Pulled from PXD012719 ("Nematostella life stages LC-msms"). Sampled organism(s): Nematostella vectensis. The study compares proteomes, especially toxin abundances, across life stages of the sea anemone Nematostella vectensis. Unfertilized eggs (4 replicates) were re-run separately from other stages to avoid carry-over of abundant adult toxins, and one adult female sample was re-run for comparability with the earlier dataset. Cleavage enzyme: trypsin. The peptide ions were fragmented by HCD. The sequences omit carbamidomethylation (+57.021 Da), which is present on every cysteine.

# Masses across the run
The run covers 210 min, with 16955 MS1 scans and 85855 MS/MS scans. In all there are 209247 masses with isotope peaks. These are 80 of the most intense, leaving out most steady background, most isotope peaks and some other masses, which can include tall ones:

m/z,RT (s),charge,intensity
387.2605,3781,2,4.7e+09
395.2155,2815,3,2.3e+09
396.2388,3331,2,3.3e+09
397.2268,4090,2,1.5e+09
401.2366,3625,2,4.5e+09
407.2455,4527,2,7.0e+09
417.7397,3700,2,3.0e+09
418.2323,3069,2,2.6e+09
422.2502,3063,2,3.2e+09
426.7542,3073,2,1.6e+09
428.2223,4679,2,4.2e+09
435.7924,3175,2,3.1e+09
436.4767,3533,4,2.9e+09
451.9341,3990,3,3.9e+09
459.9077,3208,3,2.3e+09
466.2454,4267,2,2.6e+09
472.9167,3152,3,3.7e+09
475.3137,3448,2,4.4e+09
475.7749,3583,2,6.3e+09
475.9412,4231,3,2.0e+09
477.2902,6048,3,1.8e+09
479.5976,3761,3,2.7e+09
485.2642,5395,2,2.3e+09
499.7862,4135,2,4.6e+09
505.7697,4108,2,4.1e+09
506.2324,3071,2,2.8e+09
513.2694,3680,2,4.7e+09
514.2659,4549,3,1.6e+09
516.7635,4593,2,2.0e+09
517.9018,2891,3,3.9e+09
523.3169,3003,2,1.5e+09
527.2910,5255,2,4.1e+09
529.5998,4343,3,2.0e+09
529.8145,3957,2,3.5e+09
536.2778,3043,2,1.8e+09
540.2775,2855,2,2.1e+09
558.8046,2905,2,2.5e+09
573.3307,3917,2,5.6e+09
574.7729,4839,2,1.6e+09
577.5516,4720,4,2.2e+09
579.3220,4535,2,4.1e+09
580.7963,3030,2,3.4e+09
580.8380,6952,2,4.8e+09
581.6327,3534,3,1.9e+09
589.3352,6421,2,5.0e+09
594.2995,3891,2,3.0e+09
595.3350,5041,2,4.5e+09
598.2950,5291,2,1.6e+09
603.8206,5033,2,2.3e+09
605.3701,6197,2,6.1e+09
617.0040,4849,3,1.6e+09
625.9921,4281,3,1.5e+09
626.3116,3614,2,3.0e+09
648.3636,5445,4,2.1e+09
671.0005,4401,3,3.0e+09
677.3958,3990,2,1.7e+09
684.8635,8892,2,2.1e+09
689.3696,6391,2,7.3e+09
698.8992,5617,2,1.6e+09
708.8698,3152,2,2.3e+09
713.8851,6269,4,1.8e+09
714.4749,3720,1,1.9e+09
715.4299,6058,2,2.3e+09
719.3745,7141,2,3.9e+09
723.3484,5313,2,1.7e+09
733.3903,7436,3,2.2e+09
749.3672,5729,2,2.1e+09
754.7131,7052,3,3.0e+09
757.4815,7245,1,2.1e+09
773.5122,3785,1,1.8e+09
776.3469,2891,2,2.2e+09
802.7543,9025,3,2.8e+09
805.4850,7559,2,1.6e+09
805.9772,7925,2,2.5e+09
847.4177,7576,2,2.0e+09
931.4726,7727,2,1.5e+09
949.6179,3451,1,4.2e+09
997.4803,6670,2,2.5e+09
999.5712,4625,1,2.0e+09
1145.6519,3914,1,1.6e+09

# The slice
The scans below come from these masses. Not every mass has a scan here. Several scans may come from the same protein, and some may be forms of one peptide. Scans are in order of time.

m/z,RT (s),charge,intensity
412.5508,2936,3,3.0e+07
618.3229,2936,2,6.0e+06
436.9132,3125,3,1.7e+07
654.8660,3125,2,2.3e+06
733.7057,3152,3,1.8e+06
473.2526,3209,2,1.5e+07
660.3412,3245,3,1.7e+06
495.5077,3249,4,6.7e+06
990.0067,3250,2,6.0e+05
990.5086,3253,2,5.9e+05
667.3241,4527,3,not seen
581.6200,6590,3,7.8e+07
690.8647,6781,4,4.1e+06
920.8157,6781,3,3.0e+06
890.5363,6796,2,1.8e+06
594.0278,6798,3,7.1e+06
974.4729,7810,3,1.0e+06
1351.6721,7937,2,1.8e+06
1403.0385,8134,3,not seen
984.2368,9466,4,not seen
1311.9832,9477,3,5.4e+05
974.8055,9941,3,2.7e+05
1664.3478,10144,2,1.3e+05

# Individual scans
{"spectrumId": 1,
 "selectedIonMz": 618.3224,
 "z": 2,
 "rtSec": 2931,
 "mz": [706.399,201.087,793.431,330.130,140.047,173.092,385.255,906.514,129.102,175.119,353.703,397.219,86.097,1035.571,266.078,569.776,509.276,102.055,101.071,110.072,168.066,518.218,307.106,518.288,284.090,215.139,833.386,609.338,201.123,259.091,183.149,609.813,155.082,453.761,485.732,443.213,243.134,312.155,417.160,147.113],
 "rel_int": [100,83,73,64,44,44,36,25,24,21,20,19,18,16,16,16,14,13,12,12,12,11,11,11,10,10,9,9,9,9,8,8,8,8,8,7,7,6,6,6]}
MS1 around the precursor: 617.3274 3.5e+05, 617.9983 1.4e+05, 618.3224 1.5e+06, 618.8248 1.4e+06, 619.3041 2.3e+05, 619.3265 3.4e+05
Best candidate: AEELSPSHPIR
Assignment confidence: 0.99
Ions assigned: 175.119 is y1, 385.255 is y3, 706.399 is y6, 353.703 is y6^2, 793.431 is y7, 397.219 is y7^2, 906.514 is y8, 453.761 is y8^2, 518.288 is y9^2, 201.087 is b2, 330.130 is b3, 443.213 is b4, 509.276 is y9-H2O^2, 173.092 is a2, 609.813 is prec-NH3^2, 201.123 is internal-LS, 215.139 is internal-EL-CO, 243.134 is internal-EL, 259.091 is internal-EE, 86.097 is L/I immonium, 102.055 is E immonium, 110.072 is H immonium

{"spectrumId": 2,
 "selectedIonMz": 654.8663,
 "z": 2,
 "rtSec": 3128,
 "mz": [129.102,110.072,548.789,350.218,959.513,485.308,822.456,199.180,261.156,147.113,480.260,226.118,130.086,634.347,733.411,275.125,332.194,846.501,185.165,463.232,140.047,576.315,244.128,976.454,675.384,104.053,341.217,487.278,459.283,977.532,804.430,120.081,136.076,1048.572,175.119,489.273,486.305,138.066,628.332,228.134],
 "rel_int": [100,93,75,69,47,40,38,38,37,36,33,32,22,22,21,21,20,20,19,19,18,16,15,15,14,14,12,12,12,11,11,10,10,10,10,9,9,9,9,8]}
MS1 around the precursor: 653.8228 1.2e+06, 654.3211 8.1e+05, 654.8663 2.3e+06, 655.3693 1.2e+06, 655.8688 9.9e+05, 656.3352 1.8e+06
Best candidate: VLHHFVLMANK
Assignment confidence: 0.99
Ions assigned: 147.113 is y1, 261.156 is y2, 332.194 is y3, 463.232 is y4, 576.315 is y5, 675.384 is y6, 822.456 is y7, 959.513 is y8, 480.260 is y8^2, 548.789 is y9^2, 350.218 is b3, 487.278 is b4, 634.347 is b5, 733.411 is b6, 846.501 is b7, 977.532 is b8, 489.273 is b8^2, 1048.572 is b9, 129.102 is y1-H2O, 130.086 is y1-NH3, 244.128 is y2-NH3, 185.165 is a2, 459.283 is a4, 275.125 is internal-HH, 104.053 is M immonium, 110.072 is H immonium, 120.081 is F immonium

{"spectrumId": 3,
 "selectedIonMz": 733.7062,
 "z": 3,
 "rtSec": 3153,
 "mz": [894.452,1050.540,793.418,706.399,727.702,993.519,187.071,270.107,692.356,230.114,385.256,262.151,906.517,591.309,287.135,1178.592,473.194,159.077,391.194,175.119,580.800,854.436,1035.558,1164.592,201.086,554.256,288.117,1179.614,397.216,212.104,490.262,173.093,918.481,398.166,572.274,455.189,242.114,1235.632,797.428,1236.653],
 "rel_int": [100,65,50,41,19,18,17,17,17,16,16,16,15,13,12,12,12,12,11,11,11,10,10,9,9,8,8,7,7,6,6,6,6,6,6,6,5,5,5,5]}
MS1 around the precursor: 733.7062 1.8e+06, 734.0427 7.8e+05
Relative to scan 1, the neutral mass is about 963.47 Da heavier. Shared peaks include scan 1's y1, y3, y6, y7, y7^2 and y8.
Best candidate: EAYKDASAKAEELSPSHPIR
Assignment confidence: 0.99
Ions assigned: 175.119 is y1, 385.256 is y3, 706.399 is y6, 793.418 is y7, 397.216 is y7^2, 906.517 is y8, 1035.558 is y9, 1164.592 is y10, 1235.632 is y11, 854.436 is y16^2, 918.481 is y17^2, 201.086 is b2, 173.093 is a2, 727.702 is prec-H2O^3, 212.104 is internal-ASA-H2O, 230.114 is internal-ASA
Probable co-eluting peptide: DATQGVTTTTVESR, charge 2, m/z 733.36; its peaks: 187.071 is b2, 262.151 is y2, 288.117 is b3, 391.194 is y3, 473.194 is b5, 490.262 is y4, 591.309 is y5, 692.356 is y6, 894.452 is y8, 993.519 is y9, 1050.540 is y10, 1178.592 is y11

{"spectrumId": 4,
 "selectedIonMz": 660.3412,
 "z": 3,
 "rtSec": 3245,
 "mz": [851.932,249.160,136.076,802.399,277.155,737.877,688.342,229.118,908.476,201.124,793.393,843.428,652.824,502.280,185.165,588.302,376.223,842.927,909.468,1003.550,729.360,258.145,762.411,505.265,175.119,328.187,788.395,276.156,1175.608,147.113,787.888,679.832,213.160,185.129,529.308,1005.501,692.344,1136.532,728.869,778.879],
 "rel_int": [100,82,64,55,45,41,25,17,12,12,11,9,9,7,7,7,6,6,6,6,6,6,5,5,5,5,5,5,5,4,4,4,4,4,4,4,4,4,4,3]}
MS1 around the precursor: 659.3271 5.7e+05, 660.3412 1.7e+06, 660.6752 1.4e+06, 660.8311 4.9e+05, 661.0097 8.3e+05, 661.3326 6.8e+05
Best candidate: YLVEVAEGDSRKENIEK
Assignment confidence: 0.99
Ions assigned: 147.113 is y1, 276.156 is y2, 1003.550 is y8, 502.280 is y8^2, 1175.608 is y10, 588.302 is y10^2, 652.824 is y11^2, 688.342 is y12^2, 737.877 is y13^2, 802.399 is y14^2, 851.932 is y15^2, 908.476 is y16^2, 277.155 is b2, 376.223 is b3, 505.265 is b4, 258.145 is y2-H2O, 679.832 is y12-NH3^2, 728.869 is y13-H2O^2, 729.360 is y13-NH3^2, 793.393 is y14-H2O^2, 842.927 is y15-H2O^2, 843.428 is b8-H2O, 249.160 is a2, 185.165 is internal-LV-CO, 201.124 is internal-VE-CO, 213.160 is internal-LV, 229.118 is internal-VE, 328.187 is internal-VEV, 136.076 is Y immonium

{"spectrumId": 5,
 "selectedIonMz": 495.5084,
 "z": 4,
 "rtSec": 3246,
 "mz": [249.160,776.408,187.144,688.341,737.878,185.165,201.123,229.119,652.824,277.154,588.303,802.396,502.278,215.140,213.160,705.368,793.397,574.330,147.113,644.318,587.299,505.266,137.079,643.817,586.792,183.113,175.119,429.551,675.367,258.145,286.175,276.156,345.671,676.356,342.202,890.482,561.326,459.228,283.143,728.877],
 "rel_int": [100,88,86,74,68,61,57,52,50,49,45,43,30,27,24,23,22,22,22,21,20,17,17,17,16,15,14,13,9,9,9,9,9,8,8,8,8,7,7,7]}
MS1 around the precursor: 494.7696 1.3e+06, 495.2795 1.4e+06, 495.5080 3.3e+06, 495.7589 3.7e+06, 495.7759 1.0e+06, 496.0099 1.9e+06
Same neutral mass as scan 4, in a different charge state and at about the same time. The peaks in common include scan 4's y1, y2, y8^2, y10^2, y11^2, y12^2, y13^2 and y14^2.
Best candidate: YLVEVAEGDSRKENIEK
Assignment confidence: 0.99
Ions assigned: 147.113 is y1, 276.156 is y2, 502.278 is y8^2, 588.303 is y10^2, 652.824 is y11^2, 688.341 is y12^2, 459.228 is y12^3, 737.878 is y13^2, 802.396 is y14^2, 277.154 is b2, 505.266 is b4, 675.367 is b6, 258.145 is y2-H2O, 643.817 is y11-H2O^2, 644.318 is y11-NH3^2, 728.877 is y13-H2O^2, 793.397 is y14-H2O^2, 249.160 is a2, 185.165 is internal-LV-CO, 201.123 is internal-VE-CO, 213.160 is internal-LV, 229.119 is internal-VE, 342.202 is internal-LVE

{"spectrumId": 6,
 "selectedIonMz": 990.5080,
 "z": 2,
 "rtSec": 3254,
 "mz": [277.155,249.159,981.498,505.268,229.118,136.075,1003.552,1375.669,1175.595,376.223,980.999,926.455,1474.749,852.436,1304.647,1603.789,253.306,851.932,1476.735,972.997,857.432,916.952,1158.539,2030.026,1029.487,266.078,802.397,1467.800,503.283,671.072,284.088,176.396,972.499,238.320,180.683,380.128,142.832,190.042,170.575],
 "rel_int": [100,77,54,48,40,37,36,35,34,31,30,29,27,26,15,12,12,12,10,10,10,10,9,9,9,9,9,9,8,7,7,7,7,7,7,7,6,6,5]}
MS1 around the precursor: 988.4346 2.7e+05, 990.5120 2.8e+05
Best candidate: YLVEVAEGDSRKENIEK via the M+1 peak
Assignment confidence: 0.99
Ions assigned: 503.283 is y4, 1003.552 is y8, 1175.595 is y10, 1304.647 is y11, 1375.669 is y12, 1474.749 is y13, 1603.789 is y14, 802.397 is y14^2, 851.932 is y15^2, 277.155 is b2, 376.223 is b3, 505.268 is b4, 1476.735 is b13, 852.436 is b15^2, 916.952 is b16^2, 249.159 is a2, 980.999 is prec-H2O^2, 981.498 is prec-NH3^2, 229.118 is internal-VE, 136.075 is Y immonium

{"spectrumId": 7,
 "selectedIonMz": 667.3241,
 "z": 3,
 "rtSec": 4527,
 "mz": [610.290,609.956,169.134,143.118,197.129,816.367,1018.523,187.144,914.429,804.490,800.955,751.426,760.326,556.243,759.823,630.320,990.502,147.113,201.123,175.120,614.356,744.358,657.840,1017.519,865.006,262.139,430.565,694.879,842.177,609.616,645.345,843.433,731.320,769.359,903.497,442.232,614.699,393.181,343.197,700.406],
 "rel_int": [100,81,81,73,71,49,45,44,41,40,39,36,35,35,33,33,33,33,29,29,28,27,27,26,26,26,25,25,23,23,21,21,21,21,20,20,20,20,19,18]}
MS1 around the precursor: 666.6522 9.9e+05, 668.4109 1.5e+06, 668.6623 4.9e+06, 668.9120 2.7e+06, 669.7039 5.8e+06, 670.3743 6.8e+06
Best candidate: GIPVLGHSDGICHVYMDK via the M+2 peak
Assignment confidence: 0.90
Ions assigned: 147.113 is y1, 262.139 is y2, 393.181 is y3, 556.243 is y4, 731.320 is y12^2, 759.823 is y13^2, 816.367 is y14^2, 914.429 is y16^2, 609.956 is y16^3, 143.118 is a2, 610.290 is y16^3+i, 760.326 is y13^2+i

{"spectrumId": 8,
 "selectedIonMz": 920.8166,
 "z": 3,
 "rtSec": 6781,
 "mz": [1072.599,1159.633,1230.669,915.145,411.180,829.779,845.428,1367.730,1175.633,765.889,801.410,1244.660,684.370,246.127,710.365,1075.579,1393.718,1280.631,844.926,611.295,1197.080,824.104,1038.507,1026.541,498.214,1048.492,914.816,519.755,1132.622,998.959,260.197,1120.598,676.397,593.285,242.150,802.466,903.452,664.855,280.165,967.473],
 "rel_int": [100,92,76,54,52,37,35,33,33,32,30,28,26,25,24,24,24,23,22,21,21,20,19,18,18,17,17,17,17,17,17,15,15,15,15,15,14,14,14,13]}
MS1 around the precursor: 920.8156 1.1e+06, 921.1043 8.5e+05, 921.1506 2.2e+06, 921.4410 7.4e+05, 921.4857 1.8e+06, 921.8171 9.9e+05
Best candidate: CLHSLVQEALELHASPEAVSLISTR
Assignment confidence: 0.99
Ions assigned: 676.397 is y6, 1072.599 is y10, 1159.633 is y11, 1230.669 is y12, 1367.730 is y13, 684.370 is y13^2, 1075.579 is y20^2, 1175.633 is y22^2, 829.779 is y23^3, 411.180 is b3, 498.214 is b4, 611.295 is b5, 710.365 is b6, 967.473 is b8, 1038.507 is b9, 519.755 is b9^2, 1280.631 is b11, 1393.718 is b12, 765.889 is b13^2, 801.410 is b14^2, 844.926 is b15^2, 593.285 is b5-H2O, 246.127 is a2, 914.816 is prec-H2O^3, 915.145 is prec-NH3^3, 845.428 is b15^2+i

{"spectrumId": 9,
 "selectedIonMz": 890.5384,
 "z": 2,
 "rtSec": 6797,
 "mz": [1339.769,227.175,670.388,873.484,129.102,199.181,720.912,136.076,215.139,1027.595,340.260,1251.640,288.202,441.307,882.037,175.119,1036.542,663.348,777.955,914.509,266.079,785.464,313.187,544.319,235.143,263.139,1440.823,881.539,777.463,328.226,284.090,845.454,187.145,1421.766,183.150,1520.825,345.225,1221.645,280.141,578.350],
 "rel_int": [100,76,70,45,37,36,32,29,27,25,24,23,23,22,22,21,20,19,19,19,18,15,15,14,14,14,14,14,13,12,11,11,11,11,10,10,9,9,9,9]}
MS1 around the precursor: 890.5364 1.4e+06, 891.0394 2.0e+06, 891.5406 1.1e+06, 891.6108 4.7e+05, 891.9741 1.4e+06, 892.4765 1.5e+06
Best candidate: LLLTPSKLEQLAQGLR
Assignment confidence: 0.99
Ions assigned: 175.119 is y1, 288.202 is y2, 345.225 is y3, 544.319 is y5, 785.464 is y7, 914.509 is y8, 1027.595 is y9, 578.350 is y10^2, 1339.769 is y12, 670.388 is y12^2, 1440.823 is y13, 720.912 is y13^2, 227.175 is b2, 340.260 is b3, 441.307 is b4, 199.181 is a2, 881.539 is prec-H2O^2, 187.145 is internal-LT-CO, 215.139 is internal-LT, 313.187 is internal-PSK, 328.226 is internal-LLT, 882.037 is prec-H2O^2+i

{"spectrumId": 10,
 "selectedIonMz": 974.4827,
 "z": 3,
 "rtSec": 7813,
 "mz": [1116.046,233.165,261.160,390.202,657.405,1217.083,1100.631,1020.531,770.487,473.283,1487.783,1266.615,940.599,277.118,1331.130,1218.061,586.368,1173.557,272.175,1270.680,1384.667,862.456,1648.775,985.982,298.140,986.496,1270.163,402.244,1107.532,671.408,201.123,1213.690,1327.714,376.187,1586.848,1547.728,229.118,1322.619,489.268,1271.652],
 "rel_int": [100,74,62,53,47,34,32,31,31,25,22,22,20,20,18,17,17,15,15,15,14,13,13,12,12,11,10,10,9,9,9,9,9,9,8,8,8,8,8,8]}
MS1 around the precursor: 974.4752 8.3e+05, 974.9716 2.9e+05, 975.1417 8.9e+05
Best candidate: LFEVSDPYSCHVCNLCGLIAIANLR
Assignment confidence: 0.90
Ions assigned: 402.244 is y3, 473.283 is y4, 586.368 is y5, 657.405 is y6, 770.487 is y7, 940.599 is y9, 1100.631 is y10, 1213.690 is y11, 1487.783 is y13, 1586.848 is y14, 862.456 is y15^2, 985.982 is y17^2, 1116.046 is y19^2, 1173.557 is y20^2, 1217.083 is y21^2, 1266.615 is y22^2, 1331.130 is y23^2, 261.160 is b2, 390.202 is b3, 489.268 is b4, 1107.532 is y19-NH3^2, 1322.619 is y23-NH3^2, 233.165 is a2, 201.123 is internal-EV-CO, 229.118 is internal-EV, 277.118 is internal-FE, 376.187 is internal-FEV

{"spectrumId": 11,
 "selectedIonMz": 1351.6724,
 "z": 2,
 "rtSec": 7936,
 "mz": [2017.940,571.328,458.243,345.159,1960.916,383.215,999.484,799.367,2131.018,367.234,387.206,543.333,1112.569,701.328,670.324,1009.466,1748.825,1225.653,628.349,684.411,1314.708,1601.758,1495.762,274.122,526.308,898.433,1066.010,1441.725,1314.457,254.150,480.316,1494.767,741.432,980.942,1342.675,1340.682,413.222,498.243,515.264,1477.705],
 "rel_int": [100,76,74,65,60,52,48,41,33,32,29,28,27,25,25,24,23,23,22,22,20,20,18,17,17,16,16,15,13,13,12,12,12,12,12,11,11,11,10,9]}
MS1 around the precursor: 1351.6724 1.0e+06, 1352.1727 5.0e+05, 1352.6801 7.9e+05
Best candidate: ALCLLLGPDFCTDIITVETADHAR via the M+1 peak
Assignment confidence: 0.90
Ions assigned: 383.215 is y3, 498.243 is y4, 670.324 is y6, 799.367 is y7, 898.433 is y8, 999.484 is y9, 1112.569 is y10, 1225.653 is y11, 1340.682 is y12, 1441.725 is y13, 1601.758 is y14, 1748.825 is y15, 1960.916 is y17, 2017.940 is y18, 1009.466 is y18^2, 2131.018 is y19, 1066.010 is y19^2, 345.159 is b3, 458.243 is b4, 571.328 is b5, 684.411 is b6, 741.432 is b7, 543.333 is a5, 274.122 is internal-LC, 387.206 is internal-LCL

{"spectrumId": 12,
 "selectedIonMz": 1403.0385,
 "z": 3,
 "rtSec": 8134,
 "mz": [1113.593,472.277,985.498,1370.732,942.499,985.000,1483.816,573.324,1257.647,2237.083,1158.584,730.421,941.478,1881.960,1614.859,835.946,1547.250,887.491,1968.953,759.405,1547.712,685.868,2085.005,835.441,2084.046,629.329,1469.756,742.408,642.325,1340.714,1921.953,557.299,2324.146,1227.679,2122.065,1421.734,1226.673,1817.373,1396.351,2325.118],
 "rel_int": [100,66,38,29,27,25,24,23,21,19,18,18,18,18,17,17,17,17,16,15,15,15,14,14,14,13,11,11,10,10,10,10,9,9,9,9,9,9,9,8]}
Best candidate: no reliable match

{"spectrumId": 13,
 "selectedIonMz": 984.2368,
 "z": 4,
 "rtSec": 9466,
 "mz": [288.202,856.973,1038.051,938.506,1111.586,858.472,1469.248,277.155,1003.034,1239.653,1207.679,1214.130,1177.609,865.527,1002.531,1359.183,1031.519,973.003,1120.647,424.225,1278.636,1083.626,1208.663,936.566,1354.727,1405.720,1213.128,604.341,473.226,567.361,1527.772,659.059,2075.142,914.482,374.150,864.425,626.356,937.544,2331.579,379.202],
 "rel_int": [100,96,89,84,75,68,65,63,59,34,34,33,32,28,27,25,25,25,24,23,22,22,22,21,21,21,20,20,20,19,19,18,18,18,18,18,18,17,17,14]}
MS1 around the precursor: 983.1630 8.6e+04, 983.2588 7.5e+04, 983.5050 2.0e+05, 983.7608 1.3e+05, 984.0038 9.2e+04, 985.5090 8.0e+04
Best candidate: ACAAVGQGGLMSLYEAMFAQYGLTCGQILLTRPDLR via the M+2 peak
Assignment confidence: 0.50
Alternatives: ACAAVGQ(+0.98)GGLMSLYEAMFAQYGLTCGQILLTRPDLR via the M+1 peak (0.10); something unlisted (0.40)
Ions assigned (best match): 288.202 is y2, 856.973 is y15^2, 938.506 is y16^2, 1002.531 is y17^2, 1038.051 is y18^2, 1111.586 is y19^2, 374.150 is b4, 473.226 is b5, 1003.034 is y17^2+i

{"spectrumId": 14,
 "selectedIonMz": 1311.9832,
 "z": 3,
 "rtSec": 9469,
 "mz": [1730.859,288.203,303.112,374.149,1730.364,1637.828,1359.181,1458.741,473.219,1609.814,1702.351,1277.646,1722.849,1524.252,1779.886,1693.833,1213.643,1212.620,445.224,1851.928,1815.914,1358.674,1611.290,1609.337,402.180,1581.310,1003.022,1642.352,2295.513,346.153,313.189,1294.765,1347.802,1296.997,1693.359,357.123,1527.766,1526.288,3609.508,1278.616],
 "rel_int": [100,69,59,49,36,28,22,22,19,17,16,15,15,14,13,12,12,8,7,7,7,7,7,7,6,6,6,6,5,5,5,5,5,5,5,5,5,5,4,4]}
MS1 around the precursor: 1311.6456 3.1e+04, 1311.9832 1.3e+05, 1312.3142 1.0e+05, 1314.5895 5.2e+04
Best candidate: ACAAVGQGGLMSLYEAMFAQYGLTCGQILLTRPDLR via the M+2 peak
Assignment confidence: 0.85
Alternatives: ACAAVGQ(+0.98)GGLMSLYEAMFAQYGLTCGQILLTRPDLR via the M+1 peak (0.05)
Ions assigned (best match): 288.203 is y2, 1212.620 is y21^2, 1358.674 is y23^2, 1458.741 is y25^2, 1524.252 is y26^2, 1609.337 is y28^2, 1637.828 is y29^2, 1730.364 is y31^2, 1779.886 is y32^2, 303.112 is b3, 374.149 is b4, 473.219 is b5, 1693.359 is y30-NH3^2, 346.153 is a4, 445.224 is a5, 402.180 is internal-CAAV, 1359.181 is y23^2+i, 1730.859 is y31^2+i

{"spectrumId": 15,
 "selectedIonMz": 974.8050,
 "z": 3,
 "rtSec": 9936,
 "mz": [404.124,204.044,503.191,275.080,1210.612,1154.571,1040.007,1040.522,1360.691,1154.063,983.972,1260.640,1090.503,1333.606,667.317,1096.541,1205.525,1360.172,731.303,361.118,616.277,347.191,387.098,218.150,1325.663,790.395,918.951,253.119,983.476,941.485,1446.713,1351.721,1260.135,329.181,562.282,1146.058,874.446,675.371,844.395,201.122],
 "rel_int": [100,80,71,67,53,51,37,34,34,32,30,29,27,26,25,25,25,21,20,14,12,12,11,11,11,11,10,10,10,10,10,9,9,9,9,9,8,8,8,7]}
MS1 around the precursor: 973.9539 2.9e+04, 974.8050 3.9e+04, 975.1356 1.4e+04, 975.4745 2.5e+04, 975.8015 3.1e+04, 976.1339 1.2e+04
Best candidate: (+43.01)-CAEVLDILENYLLKDGQDDINTEAK
Assignment confidence: 0.90
Ions assigned: 218.150 is y2, 347.191 is y3, 562.282 is y5, 675.371 is y6, 790.395 is y7, 1090.503 is y10, 1205.525 is y11, 1333.606 is y12, 667.317 is y12^2, 1446.713 is y13, 918.951 is y16^2, 983.476 is y17^2, 1040.007 is y18^2, 1096.541 is y19^2, 1154.063 is y20^2, 1210.612 is y21^2, 1260.135 is y22^2, 1360.172 is y24^2, 204.044 is b1, 275.080 is b2, 404.124 is b3, 503.191 is b4, 616.277 is b5, 731.303 is b6, 844.395 is b7, 201.122 is y2-NH3, 329.181 is y3-H2O, 1154.571 is y20^2+i

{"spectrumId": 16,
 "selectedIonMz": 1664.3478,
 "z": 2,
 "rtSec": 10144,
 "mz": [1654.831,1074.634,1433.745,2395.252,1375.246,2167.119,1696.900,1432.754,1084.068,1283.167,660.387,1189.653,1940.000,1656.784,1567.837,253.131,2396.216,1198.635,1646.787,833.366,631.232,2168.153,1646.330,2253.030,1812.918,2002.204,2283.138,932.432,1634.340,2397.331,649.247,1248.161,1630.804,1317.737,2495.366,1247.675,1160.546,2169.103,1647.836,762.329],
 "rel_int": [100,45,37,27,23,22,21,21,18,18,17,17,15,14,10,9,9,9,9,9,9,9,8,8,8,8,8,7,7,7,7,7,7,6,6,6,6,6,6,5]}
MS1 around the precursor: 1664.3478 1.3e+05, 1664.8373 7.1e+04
Best candidate: EAFDDAIAVLDNLKDESYKDSTLIMQLLR via the M+1 peak
Assignment confidence: 0.99
Ions assigned: 660.387 is y5, 1074.634 is y9, 1189.653 is y10, 1317.737 is y11, 1567.837 is y13, 1696.900 is y14, 1940.000 is y16, 2167.119 is y18, 1084.068 is y18^2, 2395.252 is y20, 1247.675 is y21^2, 1283.167 is y22^2, 1375.246 is y24^2, 1432.754 is y25^2, 649.247 is b6, 762.329 is b7, 833.366 is b8, 932.432 is b9, 1160.546 is b11, 1630.804 is b15, 2253.030 is b20, 631.232 is b6-H2O, 1654.831 is prec-H2O^2

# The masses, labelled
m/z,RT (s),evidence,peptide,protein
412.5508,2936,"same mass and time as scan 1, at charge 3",AEELSPSHPIR,14-3-3 domain-containing protein (A7S252)
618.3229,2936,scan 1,AEELSPSHPIR,14-3-3 domain-containing protein (A7S252)
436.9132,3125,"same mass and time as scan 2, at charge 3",VLHHFVLMANK,Sodium/calcium exchanger membrane region domain-containing protein (A7SMH8)
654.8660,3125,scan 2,VLHHFVLMANK,Sodium/calcium exchanger membrane region domain-containing protein (A7SMH8)
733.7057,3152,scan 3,EAYKDASAKAEELSPSHPIR,14-3-3 domain-containing protein (A7S252)
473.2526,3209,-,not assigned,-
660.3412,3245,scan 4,YLVEVAEGDSRKENIEK,14-3-3 domain-containing protein (A7S252)
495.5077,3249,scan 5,YLVEVAEGDSRKENIEK,14-3-3 domain-containing protein (A7S252)
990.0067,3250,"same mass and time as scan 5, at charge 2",YLVEVAEGDSRKENIEK,14-3-3 domain-containing protein (A7S252)
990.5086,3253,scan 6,YLVEVAEGDSRKENIEK via the M+1 peak,14-3-3 domain-containing protein (A7S252)
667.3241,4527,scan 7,GIPVLGHSDGICHVYMDK via the M+2 peak,Uncharacterized protein (A7SBH3)
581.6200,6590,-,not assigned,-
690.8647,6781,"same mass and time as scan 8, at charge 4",CLHSLVQEALELHASPEAVSLISTR,Uncharacterized protein (A7SBH3)
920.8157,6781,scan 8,CLHSLVQEALELHASPEAVSLISTR,Uncharacterized protein (A7SBH3)
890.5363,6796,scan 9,LLLTPSKLEQLAQGLR,Uncharacterized protein (A7SBH3)
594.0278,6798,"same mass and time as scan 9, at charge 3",LLLTPSKLEQLAQGLR,Uncharacterized protein (A7SBH3)
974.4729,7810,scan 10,LFEVSDPYSCHVCNLCGLIAIANLR,DNA-directed RNA polymerase subunit beta (A7SHD8)
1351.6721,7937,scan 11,ALCLLLGPDFCTDIITVETADHAR via the M+1 peak,Major vault protein (A7SJL4)
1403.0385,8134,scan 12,not assigned,-
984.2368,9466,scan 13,ACAAVGQGGLMSLYEAMFAQYGLTCGQILLTRPDLR via the M+2 peak (only a guess),"Uncharacterized protein (A7SBH3), if the peptide is right"
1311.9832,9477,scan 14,ACAAVGQGGLMSLYEAMFAQYGLTCGQILLTRPDLR via the M+2 peak,Uncharacterized protein (A7SBH3)
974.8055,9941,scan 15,(+43.01)-CAEVLDILENYLLKDGQDDINTEAK,14-3-3 domain-containing protein (A7S252)
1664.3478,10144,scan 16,EAFDDAIAVLDNLKDESYKDSTLIMQLLR via the M+1 peak,14-3-3 domain-containing protein (A7S252)

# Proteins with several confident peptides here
- Scans 1, 3, 4, 5, 6, 15 and 16: 5 peptides of 14-3-3 domain-containing protein (NEMVEDRAFT_v1g165473, A7S252). These scans cover residues 100-124, 137-153, 156-175 and 202-230 of its 248 residues.
- Scans 7, 8, 9 and 14: 4 peptides of Uncharacterized protein (NEMVEDRAFT_v1g112267, A7SBH3). These scans cover residues 120-155, 384-399, 473-497 and 531-548 of its 757 residues. Scan 13 may belong here too.